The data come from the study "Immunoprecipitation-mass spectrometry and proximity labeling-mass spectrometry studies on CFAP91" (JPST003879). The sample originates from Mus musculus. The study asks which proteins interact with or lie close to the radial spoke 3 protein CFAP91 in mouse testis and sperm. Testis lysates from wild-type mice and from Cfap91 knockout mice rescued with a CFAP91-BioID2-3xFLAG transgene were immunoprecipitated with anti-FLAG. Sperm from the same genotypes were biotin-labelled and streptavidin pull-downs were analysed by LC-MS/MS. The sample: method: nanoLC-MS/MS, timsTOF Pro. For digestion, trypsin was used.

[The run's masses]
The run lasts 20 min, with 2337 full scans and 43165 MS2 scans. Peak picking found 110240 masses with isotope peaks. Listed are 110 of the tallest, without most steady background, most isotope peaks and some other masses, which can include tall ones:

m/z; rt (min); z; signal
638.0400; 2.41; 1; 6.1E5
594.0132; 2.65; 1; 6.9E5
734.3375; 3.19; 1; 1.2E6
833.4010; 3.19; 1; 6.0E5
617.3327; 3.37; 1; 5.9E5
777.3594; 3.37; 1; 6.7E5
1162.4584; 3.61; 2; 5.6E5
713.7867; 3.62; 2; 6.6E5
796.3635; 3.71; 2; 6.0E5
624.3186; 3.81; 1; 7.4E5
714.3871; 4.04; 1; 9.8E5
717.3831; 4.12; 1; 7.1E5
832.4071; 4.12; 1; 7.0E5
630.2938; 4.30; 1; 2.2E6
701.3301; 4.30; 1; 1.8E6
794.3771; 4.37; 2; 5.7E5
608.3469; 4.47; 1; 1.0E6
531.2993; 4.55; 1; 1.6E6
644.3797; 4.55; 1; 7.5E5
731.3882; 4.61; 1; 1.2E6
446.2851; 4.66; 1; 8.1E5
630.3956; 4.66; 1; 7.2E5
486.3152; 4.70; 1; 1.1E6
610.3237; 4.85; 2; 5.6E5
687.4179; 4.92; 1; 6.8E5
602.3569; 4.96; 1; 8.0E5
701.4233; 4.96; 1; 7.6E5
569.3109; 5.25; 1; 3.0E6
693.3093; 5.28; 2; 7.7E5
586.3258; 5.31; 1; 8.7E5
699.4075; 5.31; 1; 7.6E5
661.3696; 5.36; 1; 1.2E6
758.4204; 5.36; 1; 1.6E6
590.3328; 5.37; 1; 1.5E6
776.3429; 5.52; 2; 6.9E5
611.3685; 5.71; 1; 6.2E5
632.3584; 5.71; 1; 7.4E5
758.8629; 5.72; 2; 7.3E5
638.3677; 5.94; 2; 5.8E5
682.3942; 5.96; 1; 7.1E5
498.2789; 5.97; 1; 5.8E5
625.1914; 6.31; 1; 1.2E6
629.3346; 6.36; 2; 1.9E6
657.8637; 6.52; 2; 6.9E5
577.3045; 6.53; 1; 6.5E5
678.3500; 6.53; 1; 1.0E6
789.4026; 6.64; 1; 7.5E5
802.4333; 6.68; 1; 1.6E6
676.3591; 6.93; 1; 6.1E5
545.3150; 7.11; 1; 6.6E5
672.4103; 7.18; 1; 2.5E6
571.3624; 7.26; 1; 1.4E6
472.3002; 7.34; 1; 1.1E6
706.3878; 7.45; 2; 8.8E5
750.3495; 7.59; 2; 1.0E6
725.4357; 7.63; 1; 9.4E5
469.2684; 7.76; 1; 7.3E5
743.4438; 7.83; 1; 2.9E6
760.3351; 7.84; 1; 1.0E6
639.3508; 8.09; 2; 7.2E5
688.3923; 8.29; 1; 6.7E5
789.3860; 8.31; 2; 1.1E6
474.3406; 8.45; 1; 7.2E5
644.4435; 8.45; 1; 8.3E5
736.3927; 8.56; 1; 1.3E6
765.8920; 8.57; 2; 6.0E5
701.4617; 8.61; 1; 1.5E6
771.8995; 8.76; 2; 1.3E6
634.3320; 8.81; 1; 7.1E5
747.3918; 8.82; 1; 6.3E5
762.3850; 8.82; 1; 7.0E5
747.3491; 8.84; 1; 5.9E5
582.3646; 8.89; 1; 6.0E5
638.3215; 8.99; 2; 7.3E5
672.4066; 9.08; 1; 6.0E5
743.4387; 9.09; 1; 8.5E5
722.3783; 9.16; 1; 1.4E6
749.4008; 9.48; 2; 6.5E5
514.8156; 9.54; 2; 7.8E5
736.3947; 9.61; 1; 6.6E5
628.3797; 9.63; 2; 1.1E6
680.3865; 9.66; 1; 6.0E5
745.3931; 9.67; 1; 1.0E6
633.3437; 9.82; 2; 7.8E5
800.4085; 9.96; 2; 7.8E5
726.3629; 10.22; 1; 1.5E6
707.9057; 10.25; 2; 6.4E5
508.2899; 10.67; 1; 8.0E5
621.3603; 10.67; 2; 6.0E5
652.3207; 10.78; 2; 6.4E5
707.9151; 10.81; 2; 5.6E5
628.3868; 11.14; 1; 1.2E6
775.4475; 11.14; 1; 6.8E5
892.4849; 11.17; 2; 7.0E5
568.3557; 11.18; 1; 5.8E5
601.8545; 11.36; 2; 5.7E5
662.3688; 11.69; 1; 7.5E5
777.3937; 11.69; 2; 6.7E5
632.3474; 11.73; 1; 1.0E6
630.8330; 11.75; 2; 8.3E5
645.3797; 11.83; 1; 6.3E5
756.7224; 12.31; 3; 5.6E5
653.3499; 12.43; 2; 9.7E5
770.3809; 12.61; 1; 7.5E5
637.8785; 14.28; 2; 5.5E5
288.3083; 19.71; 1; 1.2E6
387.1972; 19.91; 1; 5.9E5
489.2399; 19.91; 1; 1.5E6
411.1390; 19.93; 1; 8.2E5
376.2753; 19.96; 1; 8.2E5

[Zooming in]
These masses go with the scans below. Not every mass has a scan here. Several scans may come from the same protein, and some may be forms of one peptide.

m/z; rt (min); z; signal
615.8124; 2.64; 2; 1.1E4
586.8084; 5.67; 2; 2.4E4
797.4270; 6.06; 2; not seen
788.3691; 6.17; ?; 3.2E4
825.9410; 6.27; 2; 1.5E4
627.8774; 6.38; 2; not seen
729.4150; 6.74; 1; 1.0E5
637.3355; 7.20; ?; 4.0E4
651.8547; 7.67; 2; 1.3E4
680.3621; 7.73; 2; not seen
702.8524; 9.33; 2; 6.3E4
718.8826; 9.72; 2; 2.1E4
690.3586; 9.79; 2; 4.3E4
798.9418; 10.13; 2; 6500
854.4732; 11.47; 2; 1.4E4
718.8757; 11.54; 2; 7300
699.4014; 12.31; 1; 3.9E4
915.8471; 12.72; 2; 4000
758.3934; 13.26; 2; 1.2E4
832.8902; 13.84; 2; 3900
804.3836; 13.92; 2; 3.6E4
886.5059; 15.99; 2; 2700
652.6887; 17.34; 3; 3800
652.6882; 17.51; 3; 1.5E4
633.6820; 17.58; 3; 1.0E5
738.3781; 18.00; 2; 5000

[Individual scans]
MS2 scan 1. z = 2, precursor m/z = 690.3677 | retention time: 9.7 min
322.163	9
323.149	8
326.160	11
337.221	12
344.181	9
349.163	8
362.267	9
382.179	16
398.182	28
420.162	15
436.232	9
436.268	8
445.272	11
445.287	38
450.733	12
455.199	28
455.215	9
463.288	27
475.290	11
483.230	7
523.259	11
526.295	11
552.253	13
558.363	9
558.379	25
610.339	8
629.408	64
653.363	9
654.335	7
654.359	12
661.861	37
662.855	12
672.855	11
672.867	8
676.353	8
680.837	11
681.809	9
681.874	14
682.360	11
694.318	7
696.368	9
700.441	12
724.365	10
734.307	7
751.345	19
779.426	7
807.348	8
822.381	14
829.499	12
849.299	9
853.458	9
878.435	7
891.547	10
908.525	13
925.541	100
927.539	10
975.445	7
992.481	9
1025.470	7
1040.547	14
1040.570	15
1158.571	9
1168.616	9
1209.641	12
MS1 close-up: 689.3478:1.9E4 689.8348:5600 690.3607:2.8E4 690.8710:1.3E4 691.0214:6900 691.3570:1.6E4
Peaks accounted for:
445.272 y5
558.363 y6
629.408 y7
700.441 y8
925.541 y10
1040.570 y11
1168.616 y12
661.861 y14++
751.345 b8
822.381 b9
992.481 b11
908.525 y10-NH3
734.307 b8-NH3
975.445 b11-NH3
1158.571 b13-H2O
Call: GPGQDPQAALGALGK, 99%
Source protein: Valine--tRNA ligase (Vars1, Q9Z1Q9)

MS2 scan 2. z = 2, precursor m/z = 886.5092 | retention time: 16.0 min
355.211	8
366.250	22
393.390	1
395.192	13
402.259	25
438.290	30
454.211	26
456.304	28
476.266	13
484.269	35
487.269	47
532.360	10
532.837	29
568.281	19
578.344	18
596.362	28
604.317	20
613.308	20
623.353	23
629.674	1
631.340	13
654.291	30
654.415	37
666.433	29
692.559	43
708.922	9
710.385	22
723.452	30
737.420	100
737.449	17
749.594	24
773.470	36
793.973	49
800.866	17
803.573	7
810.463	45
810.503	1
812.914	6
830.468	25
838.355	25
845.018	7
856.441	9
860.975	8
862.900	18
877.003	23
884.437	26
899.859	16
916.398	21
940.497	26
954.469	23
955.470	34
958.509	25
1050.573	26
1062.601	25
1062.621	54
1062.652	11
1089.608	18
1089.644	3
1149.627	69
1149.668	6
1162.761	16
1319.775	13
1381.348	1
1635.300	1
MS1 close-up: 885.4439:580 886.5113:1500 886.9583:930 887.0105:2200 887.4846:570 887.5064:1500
Peaks accounted for:
666.433 y6
723.452 y7
1062.621 y10
1149.668 y11
1319.775 y13
708.922 y14++
737.420 y15++
793.973 y16++
623.353 b7
710.385 b8
Call: NALGPGLSPELGPLPALR, 90%
Source protein: Leucine-rich repeat-containing protein 47 (Lrrc47, Q505F5)

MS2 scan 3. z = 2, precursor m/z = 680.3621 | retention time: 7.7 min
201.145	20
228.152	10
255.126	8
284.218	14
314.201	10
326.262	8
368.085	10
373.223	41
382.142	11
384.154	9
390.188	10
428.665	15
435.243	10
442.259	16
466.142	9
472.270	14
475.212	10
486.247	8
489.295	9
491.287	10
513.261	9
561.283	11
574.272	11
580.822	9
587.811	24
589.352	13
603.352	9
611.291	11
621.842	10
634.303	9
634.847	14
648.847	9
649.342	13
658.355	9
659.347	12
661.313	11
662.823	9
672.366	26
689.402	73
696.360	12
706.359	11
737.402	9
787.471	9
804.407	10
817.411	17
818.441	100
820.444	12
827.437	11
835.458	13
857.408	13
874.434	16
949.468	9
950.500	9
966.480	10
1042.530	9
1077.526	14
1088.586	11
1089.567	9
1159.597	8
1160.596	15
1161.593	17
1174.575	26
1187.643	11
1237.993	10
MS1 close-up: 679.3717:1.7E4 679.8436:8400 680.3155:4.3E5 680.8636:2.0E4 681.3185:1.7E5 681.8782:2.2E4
Peaks accounted for:
689.402 y6
818.441 y7
1088.586 y11
1159.597 y12
672.366 y6-NH3
Call: TVAGGGVETVSNLR, 20% / K[+57.0215]PEYLEGLPEK, 15% / [+57.0215]-KPEYLEGLPEK, 10% / KPE[+57.0215]YLEGLPEK, 5%
Source protein: Cytoplasmic dynein 2 heavy chain 1 (Dync2h1, Q45VK7), if the peptide is right

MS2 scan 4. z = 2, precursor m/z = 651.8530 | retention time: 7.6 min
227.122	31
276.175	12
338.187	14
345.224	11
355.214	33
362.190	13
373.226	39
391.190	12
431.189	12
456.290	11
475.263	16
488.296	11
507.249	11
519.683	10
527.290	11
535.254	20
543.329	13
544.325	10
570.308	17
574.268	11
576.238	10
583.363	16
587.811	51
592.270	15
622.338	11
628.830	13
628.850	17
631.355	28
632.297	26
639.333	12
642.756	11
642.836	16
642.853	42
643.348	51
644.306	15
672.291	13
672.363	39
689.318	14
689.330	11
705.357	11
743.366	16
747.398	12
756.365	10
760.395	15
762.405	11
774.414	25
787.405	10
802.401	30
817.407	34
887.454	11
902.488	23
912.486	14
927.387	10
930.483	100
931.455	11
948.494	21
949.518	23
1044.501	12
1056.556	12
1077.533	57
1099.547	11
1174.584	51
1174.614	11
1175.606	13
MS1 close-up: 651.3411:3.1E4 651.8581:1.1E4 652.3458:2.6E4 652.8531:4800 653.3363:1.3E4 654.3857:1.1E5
Peaks accounted for:
672.363 y6
948.494 y8
1077.533 y9
1174.584 y10
587.811 y10++
631.355 b5
760.395 b6
817.407 b7
930.483 b8
743.366 b6-NH3
912.486 b8-H2O
642.853 precursor-H2O++
643.348 precursor-NH3++
Call: KPEYLEGLPEK, 99%
Source protein: Glutathione S-transferase Mu 2 (Gstm2, P15626)

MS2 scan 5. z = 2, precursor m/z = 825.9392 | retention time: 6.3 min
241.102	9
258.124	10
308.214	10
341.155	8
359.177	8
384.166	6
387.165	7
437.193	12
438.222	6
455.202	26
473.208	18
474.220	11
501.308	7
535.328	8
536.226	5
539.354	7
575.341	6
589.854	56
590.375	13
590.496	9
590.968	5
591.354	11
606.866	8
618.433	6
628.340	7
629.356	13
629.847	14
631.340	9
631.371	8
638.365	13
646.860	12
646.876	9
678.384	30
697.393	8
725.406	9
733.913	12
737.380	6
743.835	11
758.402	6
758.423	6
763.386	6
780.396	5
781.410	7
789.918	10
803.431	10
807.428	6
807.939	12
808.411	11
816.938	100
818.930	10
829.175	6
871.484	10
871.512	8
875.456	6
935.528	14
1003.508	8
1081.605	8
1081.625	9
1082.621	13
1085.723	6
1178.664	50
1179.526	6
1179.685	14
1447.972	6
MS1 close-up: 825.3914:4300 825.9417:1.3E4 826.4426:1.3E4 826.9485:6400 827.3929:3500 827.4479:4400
Peaks accounted for:
501.308 y4
758.402 y6
871.484 y7
1081.625 y9
1178.664 y10
589.854 y10++
646.860 y11++
697.393 y12++
473.208 b4
780.396 b7
875.456 b8-H2O
1003.508 b9-H2O
816.938 precursor-H2O++
678.384 int. PPIIQE
1082.621 y9 13C
Call: [+57.0215]-EATNPPIIQEEKPK, 50% / E[+57.0215]ATNPPIIQEEKPK, 15%
Too few site-determining ions to place the modification firmly.
Source protein: Protein disulfide-isomerase A3 (Pdia3, P27773), if the peptide is right

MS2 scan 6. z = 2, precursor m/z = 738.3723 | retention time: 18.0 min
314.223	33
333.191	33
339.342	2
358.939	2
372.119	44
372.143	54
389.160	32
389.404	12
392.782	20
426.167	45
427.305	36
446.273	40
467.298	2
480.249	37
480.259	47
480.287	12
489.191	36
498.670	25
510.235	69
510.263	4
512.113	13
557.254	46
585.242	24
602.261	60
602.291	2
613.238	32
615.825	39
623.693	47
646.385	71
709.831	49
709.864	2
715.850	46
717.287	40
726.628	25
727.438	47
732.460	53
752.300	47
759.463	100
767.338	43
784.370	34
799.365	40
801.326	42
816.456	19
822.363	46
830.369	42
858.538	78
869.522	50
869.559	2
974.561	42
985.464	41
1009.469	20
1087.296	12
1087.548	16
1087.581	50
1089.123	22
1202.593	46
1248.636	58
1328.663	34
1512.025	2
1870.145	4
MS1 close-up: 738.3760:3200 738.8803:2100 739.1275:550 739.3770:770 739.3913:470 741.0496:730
Peaks accounted for:
446.273 y3
646.385 y5
759.463 y6
1328.663 y11
557.254 b5
717.287 b6
830.369 b7
Call: FQGHSC[+57.0215]LSLWLK, 85%
Source protein: Sodium/nucleoside cotransporter 1 (Slc28a1, E9PXX9)

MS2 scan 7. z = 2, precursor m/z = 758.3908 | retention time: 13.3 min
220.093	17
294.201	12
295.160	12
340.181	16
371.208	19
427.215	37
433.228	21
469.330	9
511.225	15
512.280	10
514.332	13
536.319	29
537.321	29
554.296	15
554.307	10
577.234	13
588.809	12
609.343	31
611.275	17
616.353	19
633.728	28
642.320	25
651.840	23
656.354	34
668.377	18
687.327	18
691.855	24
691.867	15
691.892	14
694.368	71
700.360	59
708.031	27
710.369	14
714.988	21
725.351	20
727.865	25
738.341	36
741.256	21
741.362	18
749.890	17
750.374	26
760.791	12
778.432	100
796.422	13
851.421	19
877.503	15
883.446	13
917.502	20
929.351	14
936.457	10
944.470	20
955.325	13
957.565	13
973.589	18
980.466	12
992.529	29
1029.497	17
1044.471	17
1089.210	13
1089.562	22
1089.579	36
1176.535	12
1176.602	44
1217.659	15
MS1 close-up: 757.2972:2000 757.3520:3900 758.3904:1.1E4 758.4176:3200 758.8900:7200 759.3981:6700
Peaks accounted for:
778.432 y6
877.503 y7
992.529 y8
1089.579 y9
1176.602 y10
588.809 y10++
738.341 b7
851.421 b8
980.466 b9
Call: [+57.0215]-APNSPDVLEIEFK, 75%
Source protein: Argininosuccinate synthase (Ass1, P16460), if the peptide is right

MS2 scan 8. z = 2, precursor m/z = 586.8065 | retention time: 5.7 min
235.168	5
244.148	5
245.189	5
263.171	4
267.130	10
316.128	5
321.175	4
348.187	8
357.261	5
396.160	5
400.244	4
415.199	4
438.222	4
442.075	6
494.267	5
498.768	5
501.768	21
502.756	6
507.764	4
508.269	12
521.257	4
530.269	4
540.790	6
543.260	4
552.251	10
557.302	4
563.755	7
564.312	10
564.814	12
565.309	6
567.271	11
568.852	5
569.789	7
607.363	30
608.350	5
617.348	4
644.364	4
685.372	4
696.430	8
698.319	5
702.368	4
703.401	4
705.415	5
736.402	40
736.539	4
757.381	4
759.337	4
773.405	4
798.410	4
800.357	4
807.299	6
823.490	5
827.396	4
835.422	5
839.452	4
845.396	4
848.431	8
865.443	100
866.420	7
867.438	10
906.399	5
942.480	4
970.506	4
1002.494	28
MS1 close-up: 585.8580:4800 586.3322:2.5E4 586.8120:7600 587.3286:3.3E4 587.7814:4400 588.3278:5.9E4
Peaks accounted for:
607.363 y5
736.402 y6
865.443 y7
1002.494 y8
835.422 b7
848.431 y7-NH3
Call: [+57.0215]-LHEEGVIYR, 50% / LH[+57.0215]EEGVIYR, 15%
Too few site-determining ions to place the modification firmly.
Source protein: Valine--tRNA ligase (Vars1, Q9Z1Q9), if the peptide is right

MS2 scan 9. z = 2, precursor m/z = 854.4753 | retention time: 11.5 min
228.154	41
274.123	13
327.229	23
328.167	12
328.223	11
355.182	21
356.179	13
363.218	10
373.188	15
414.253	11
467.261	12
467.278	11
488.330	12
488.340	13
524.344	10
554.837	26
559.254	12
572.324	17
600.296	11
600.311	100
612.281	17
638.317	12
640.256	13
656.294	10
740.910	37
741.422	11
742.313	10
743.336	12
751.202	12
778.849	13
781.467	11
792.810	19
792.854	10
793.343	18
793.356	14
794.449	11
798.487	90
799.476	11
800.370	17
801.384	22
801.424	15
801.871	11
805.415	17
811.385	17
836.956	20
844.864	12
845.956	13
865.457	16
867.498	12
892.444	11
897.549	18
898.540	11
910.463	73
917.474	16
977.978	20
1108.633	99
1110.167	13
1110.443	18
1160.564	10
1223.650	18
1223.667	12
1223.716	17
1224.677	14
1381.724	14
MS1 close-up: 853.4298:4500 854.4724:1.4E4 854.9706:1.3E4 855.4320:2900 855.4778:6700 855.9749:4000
Peaks accounted for:
798.487 y7
897.549 y8
1108.633 y10
554.837 y10++
1223.667 y11
1381.724 y13
740.910 y14++
600.296 b6
811.385 b8
910.463 b9
781.467 y7-NH3
467.261 b5-H2O
892.444 b9-H2O
845.956 precursor-NH3++
1224.677 y11 13C
Call: [+57.0215]-VAVSADPNVPNVIVTR, 35%
Source protein: Rho GDP-dissociation inhibitor 1 (Arhgdia, Q99PT1), if the peptide is right

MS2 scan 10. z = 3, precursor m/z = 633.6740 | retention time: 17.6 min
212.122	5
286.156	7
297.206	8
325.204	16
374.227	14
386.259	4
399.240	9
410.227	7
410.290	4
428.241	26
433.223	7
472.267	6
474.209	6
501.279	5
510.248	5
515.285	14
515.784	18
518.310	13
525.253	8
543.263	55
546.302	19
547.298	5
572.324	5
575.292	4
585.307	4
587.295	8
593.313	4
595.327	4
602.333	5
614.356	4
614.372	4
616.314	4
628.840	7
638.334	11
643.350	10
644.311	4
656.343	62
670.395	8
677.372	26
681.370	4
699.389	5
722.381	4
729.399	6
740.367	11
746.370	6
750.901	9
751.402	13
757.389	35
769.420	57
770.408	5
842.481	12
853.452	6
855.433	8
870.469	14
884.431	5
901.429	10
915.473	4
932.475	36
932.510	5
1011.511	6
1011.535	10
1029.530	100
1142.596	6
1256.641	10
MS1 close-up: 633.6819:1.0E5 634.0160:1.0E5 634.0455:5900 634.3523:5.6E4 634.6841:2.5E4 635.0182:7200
Peaks accounted for:
543.263 y5
656.343 y6
769.420 y7
932.475 y8
1029.530 y9
515.285 y9++
1256.641 y11
628.840 y11++
677.372 y12++
750.901 y13++
546.302 b5
643.350 b6
757.389 b7
870.469 b8
525.253 y5-H2O
638.334 y6-H2O
751.402 y7-H2O
915.473 y8-NH3
1011.535 y9-H2O
740.367 b7-NH3
853.452 b8-NH3
729.399 a7
842.481 a8
585.307 int. PNLPY
515.784 y9++ 13C
Call: LGLDFPNLPYLIDGSHK, 99%
Source protein: Glutathione S-transferase Mu 2 (Gstm2, P15626) (or a close relative)

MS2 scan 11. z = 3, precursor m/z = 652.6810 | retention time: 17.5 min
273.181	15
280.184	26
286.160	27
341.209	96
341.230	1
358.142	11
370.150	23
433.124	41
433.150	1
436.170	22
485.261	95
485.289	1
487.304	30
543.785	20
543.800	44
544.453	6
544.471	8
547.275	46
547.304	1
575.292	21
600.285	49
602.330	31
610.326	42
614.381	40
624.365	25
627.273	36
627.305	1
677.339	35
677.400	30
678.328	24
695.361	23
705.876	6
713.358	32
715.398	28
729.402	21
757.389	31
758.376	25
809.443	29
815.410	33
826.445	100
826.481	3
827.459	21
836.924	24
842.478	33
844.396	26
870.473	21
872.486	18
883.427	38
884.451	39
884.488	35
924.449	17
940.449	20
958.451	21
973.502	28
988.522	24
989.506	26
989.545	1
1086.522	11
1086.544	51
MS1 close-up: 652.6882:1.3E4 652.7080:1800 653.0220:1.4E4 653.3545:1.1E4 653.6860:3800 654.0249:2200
Peaks accounted for:
713.358 y6
826.445 y7
989.506 y8
543.785 y9++
705.876 y12++
836.924 y14++
757.389 b7
870.473 b8
884.451 y15-H2O++
842.478 a8
Call: LGLDFPNLPYLIDGSH[+57.0215]K, 40% / LGLDFPNLPYLID[+57.0215]GSHK, 30%
Too few site-determining ions to place the modification firmly.
Source protein: Glutathione S-transferase Mu 2 (Gstm2, P15626) (or a close relative), if the peptide is right

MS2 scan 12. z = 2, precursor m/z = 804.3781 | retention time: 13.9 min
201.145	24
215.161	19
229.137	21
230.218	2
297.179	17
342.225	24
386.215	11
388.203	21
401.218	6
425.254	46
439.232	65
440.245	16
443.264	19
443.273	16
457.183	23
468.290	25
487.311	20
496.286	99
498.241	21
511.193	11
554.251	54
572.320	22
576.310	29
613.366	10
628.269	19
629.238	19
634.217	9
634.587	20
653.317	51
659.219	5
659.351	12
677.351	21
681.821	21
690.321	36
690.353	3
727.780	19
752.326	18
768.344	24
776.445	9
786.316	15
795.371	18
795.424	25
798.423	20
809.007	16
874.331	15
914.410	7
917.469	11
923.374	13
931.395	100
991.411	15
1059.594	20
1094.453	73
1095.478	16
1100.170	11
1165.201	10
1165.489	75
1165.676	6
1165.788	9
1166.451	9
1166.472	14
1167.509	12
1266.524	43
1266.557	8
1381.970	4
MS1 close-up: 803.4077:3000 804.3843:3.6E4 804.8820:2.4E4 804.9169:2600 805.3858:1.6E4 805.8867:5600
Peaks accounted for:
554.251 y4
653.317 y5
768.344 y6
931.395 y7
1094.453 y8
1165.489 y9
1266.557 y10
690.321 y11++
677.351 b6
681.821 y11-NH3++
496.286 b5-H2O
659.351 b6-H2O
795.371 precursor-H2O++
Call: DLLTAYYDVDYEK, 99%
Source protein: Protein disulfide-isomerase A3 (Pdia3, P27773)

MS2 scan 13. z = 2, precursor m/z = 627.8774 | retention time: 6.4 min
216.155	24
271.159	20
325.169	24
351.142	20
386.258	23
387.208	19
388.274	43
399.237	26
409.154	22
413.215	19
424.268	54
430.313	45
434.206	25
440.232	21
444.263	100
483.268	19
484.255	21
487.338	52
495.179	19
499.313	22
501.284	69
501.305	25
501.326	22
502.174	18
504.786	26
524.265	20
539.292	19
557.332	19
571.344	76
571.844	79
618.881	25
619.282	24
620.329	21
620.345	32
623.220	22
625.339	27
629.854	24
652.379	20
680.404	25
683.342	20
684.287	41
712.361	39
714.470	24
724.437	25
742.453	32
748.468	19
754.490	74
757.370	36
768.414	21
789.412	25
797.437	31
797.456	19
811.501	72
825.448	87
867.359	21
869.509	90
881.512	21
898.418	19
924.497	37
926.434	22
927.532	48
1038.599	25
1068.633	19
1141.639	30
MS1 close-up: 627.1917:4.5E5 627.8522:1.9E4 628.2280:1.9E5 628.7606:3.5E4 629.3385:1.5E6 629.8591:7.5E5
Peaks accounted for:
754.490 y7
869.509 y8
499.313 y9++
712.361 b6
825.448 b7
924.497 b8
797.456 a7
618.881 precursor-H2O++
Call: [+57.0215]-LSKDPNIVIAK, 40% / LSK[+57.0215]DPNIVIAK, 15%
Too few site-determining ions to place the modification firmly.
Source protein: Protein disulfide-isomerase A3 (Pdia3, P27773), if the peptide is right

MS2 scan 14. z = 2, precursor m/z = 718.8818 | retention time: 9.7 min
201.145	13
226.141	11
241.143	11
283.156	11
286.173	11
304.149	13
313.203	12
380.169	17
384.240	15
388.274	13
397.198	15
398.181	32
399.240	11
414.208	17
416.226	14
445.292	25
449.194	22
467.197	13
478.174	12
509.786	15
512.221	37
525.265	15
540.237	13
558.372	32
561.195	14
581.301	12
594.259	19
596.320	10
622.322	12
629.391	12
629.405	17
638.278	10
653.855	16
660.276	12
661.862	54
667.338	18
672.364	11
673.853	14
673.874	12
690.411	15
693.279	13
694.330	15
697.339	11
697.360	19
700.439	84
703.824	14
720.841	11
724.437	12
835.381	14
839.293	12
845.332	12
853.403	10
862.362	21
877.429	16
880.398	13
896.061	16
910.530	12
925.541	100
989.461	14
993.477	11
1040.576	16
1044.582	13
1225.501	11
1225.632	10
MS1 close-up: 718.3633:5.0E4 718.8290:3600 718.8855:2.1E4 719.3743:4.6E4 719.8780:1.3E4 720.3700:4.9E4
Peaks accounted for: no assignments
Call: no peptide assigned

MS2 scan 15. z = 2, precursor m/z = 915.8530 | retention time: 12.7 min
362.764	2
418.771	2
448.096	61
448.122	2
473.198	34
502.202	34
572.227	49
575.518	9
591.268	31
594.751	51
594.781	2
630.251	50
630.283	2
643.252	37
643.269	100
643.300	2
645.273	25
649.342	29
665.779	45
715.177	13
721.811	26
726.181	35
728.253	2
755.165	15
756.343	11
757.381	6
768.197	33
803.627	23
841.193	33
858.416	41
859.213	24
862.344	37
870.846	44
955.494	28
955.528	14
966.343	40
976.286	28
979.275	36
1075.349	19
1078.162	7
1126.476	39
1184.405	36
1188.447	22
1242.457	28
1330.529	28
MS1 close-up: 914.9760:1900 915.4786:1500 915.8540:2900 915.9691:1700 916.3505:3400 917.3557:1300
Peaks accounted for:
1075.349 y8
1188.447 y9
643.252 b6
756.343 b7
Call: APESEELEM[+15.9949]EFEDME, 40%
Source protein: Insulin receptor (Insr, P15208), if the peptide is right

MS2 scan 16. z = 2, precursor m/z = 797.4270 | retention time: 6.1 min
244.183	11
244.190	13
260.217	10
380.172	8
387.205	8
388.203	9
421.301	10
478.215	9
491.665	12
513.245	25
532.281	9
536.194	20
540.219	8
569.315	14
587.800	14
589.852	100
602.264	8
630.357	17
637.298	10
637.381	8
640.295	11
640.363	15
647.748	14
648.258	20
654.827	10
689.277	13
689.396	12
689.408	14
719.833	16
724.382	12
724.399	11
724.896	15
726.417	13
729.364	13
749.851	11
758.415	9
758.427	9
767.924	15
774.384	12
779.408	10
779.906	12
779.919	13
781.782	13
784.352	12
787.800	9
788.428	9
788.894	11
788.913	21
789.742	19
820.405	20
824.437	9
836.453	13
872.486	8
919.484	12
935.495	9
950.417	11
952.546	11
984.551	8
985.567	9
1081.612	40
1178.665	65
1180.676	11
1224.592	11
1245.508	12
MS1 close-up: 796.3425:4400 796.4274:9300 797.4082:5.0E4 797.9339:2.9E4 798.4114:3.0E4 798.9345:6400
Peaks accounted for:
630.357 y5
758.415 y6
1081.612 y9
1178.665 y10
589.852 y10++
513.245 b5
836.453 b8
724.382 b13++
724.399 y13-NH3++
788.428 precursor-H2O++
788.913 precursor-NH3++
724.896 y13-NH3++ 13C
Call: EATNPPIIQEEKPK, 90%
Source protein: Protein disulfide-isomerase A3 (Pdia3, P27773)

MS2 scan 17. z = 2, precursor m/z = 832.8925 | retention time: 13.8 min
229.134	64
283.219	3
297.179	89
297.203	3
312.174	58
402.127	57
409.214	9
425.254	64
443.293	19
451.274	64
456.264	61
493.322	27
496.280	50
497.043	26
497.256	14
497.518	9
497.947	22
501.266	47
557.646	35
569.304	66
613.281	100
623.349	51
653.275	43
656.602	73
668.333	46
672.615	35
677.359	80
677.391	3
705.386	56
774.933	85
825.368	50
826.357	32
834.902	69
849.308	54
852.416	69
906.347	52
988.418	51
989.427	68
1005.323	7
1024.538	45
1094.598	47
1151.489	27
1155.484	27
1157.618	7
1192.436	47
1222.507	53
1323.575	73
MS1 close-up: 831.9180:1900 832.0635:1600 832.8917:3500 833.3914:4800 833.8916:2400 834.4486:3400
Peaks accounted for:
825.368 y6
988.418 y7
1151.489 y8
1222.507 y9
1323.575 y10
677.359 b6
653.275 y10-H2O++
496.280 b5-H2O
Call: DLLTAYYD[+57.0215]VDYEK, 15% / DLLTAYYDVD[+57.0215]YEK, 15% / DLLTAYYDVDYE[+57.0215]K, 10%
Too few site-determining ions to place the modification firmly.
Source protein: Protein disulfide-isomerase A3 (Pdia3, P27773), if the peptide is right

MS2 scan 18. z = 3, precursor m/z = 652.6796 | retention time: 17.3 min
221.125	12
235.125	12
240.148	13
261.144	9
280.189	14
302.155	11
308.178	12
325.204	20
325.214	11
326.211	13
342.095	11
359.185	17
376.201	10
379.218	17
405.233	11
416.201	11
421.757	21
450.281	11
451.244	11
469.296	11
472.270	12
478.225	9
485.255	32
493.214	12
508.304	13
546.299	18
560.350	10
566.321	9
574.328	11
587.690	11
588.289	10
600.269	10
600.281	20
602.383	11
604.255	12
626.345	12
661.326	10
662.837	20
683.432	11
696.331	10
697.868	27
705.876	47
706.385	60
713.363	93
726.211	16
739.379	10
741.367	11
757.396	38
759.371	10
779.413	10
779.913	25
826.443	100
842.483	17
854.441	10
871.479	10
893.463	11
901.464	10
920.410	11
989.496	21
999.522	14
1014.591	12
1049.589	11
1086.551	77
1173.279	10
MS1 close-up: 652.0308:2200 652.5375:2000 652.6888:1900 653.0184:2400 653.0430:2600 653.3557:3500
Compared with scan 10, this peptide measures about 57.02 Da heavier. Shared peaks include scan 10's b5 and b7. Moved by the same mass: that scan's y5 to 600.269, y6 to 713.363, y7 to 826.443, y8 to 989.496, y9 to 1086.551.
Peaks accounted for:
485.255 y4
600.269 y5
713.363 y6
826.443 y7
989.496 y8
1086.551 y9
705.876 y12++
779.413 y13++
893.463 y15++
546.299 b5
757.396 b7
696.331 y6-NH3
739.379 b7-H2O
Call: LGLDFPNLPYLIDGSH[+57.0215]K, 65%
Source protein: Glutathione S-transferase Mu 2 (Gstm2, P15626) (or a close relative), if the peptide is right

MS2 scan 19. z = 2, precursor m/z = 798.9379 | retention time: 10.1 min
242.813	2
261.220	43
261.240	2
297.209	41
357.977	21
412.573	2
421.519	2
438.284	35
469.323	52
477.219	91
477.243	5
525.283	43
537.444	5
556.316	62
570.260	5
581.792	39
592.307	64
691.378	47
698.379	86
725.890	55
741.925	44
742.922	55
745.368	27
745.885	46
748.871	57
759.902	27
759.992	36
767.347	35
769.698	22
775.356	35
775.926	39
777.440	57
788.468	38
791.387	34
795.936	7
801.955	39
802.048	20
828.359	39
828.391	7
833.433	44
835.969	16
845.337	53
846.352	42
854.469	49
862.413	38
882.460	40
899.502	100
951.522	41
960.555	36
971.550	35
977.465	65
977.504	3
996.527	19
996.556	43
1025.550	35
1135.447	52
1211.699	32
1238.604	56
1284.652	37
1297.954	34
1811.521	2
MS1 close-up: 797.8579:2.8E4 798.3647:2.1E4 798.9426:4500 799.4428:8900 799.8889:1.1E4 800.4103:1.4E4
Peaks accounted for: no assignments
Call: none found

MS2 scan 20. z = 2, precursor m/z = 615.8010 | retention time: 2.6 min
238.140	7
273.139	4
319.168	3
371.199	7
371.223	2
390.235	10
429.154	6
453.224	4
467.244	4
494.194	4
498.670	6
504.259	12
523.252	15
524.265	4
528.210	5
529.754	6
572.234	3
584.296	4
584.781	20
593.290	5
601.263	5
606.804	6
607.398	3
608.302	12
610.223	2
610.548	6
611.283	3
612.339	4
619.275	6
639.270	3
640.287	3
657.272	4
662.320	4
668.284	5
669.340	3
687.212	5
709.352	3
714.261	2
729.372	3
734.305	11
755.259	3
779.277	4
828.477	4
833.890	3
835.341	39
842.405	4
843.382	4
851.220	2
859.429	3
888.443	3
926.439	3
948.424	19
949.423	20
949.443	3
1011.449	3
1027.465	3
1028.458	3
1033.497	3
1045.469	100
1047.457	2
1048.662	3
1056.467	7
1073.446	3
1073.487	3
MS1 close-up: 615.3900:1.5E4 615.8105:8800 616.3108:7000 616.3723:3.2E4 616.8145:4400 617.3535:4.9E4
Peaks accounted for:
619.275 y5
734.305 y6
835.341 y7
948.424 y8
1045.469 y9
523.252 y9++
612.339 b5
842.405 b7
1056.467 b9
371.199 y3-H2O
601.263 y5-H2O
1027.465 y9-H2O
1028.458 y9-NH3
709.352 b6-H2O
606.804 precursor-H2O++
949.423 y8 13C
Call: [+57.0215]-KPITDDDVDR, 80% / K[+57.0215]PITDDDVDR, 10%
Too few site-determining ions to place the modification firmly.
Source protein: Coatomer subunit beta (Copb1, Q9JIF7)

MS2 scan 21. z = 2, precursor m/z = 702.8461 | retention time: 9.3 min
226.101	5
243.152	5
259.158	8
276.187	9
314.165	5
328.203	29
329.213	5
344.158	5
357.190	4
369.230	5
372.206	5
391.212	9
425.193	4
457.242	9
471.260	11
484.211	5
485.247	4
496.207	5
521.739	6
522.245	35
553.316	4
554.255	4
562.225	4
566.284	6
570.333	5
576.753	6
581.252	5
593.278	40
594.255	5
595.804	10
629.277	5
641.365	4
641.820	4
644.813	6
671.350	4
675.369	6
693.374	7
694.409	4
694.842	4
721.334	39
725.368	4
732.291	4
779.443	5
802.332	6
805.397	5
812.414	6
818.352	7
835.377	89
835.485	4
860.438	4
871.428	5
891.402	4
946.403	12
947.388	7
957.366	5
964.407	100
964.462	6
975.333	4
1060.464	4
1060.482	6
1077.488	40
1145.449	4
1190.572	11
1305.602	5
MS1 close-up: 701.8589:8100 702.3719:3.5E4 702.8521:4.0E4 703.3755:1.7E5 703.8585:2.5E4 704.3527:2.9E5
Peaks accounted for:
593.278 y5
721.334 y6
835.377 y7
964.407 y8
1077.488 y9
1190.572 y10
595.804 y10++
1305.602 y11
812.414 b7
818.352 y7-NH3
946.403 y8-H2O
947.388 y8-NH3
1060.464 y9-NH3
Call: VDILENQAMDTR, 99%
Source protein: Glutathione S-transferase Mu 2 (Gstm2, P15626)

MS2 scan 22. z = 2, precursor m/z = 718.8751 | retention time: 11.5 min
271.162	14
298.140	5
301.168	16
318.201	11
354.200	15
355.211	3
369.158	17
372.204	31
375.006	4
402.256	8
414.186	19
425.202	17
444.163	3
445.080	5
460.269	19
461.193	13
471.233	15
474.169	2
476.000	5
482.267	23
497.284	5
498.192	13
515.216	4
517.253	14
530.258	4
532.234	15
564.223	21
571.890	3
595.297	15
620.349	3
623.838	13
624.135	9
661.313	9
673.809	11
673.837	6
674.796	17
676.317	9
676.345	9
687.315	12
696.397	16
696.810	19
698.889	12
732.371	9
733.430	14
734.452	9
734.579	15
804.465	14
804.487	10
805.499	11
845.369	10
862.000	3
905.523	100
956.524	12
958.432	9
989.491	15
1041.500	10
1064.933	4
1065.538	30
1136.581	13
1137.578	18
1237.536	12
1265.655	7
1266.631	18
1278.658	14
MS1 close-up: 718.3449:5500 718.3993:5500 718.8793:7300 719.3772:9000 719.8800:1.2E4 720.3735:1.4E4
Peaks accounted for:
620.349 y5
733.430 y6
804.465 y7
905.523 y8
1065.538 y9
1136.581 y10
1137.578 y10 13C
Call: TAQAC[+57.0215]TALAFNLR, 99%
Source protein: TBC1 domain family member 31 (Tbc1d31, Q6NXY1)

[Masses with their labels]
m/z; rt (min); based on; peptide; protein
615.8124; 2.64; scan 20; [+57.0215]-KPITDDDVDR (site uncertain); Copb1
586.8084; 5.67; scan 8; [+57.0215]-LHEEGVIYR (only a guess); Vars1, if the peptide is right
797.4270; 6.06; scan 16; EATNPPIIQEEKPK; Pdia3
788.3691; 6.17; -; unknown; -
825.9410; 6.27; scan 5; [+57.0215]-EATNPPIIQEEKPK (only a guess); Pdia3, if the peptide is right
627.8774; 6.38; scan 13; [+57.0215]-LSKDPNIVIAK (only a guess); Pdia3, if the peptide is right
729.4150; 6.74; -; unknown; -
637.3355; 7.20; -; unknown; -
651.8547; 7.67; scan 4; KPEYLEGLPEK; Gstm2
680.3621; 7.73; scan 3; TVAGGGVETVSNLR (only a guess); Dync2h1, if the peptide is right
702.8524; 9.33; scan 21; VDILENQAMDTR; Gstm2
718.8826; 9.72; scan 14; unknown; -
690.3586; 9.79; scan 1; GPGQDPQAALGALGK; Vars1
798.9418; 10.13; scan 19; unknown; -
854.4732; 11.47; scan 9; [+57.0215]-VAVSADPNVPNVIVTR (only a guess); Arhgdia, if the peptide is right
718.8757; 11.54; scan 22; TAQAC[+57.0215]TALAFNLR; Tbc1d31
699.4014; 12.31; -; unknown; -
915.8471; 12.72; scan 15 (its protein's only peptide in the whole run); APESEELEM[+15.9949]EFEDME (only a guess); Insr, if the peptide is right (rests on one peptide)
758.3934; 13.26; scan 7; [+57.0215]-APNSPDVLEIEFK (uncertain); Ass1, if the peptide is right
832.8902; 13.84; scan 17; DLLTAYYD[+57.0215]VDYEK (only a guess); Pdia3, if the peptide is right
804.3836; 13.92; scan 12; DLLTAYYDVDYEK; Pdia3
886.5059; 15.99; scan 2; NALGPGLSPELGPLPALR; Lrrc47
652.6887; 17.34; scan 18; LGLDFPNLPYLIDGSH[+57.0215]K (uncertain); Gstm2 (or a close relative), if the peptide is right
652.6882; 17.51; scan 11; LGLDFPNLPYLIDGSH[+57.0215]K (only a guess); Gstm2 (or a close relative), if the peptide is right
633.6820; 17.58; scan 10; LGLDFPNLPYLIDGSHK; Gstm2 (or a close relative)
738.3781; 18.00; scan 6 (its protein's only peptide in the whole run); FQGHSC[+57.0215]LSLWLK; Slc28a1 (rests on one peptide)

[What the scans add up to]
- Scans 4, 10 and 21: 3 peptides of Glutathione S-transferase Mu 2 (Gstm2, P15626). These scans cover residues 53-69, 97-108 and 124-134 of its 218 residues. 1 of the peptides could also come from a close relative. Scans 11 and 18 may belong here too.
- Scans 12 and 16: 2 peptides of Protein disulfide-isomerase A3 (Pdia3, P27773). These scans cover residues 259-271 and 483-496 of its 505 residues. Scans 5, 13 and 17 may belong here too.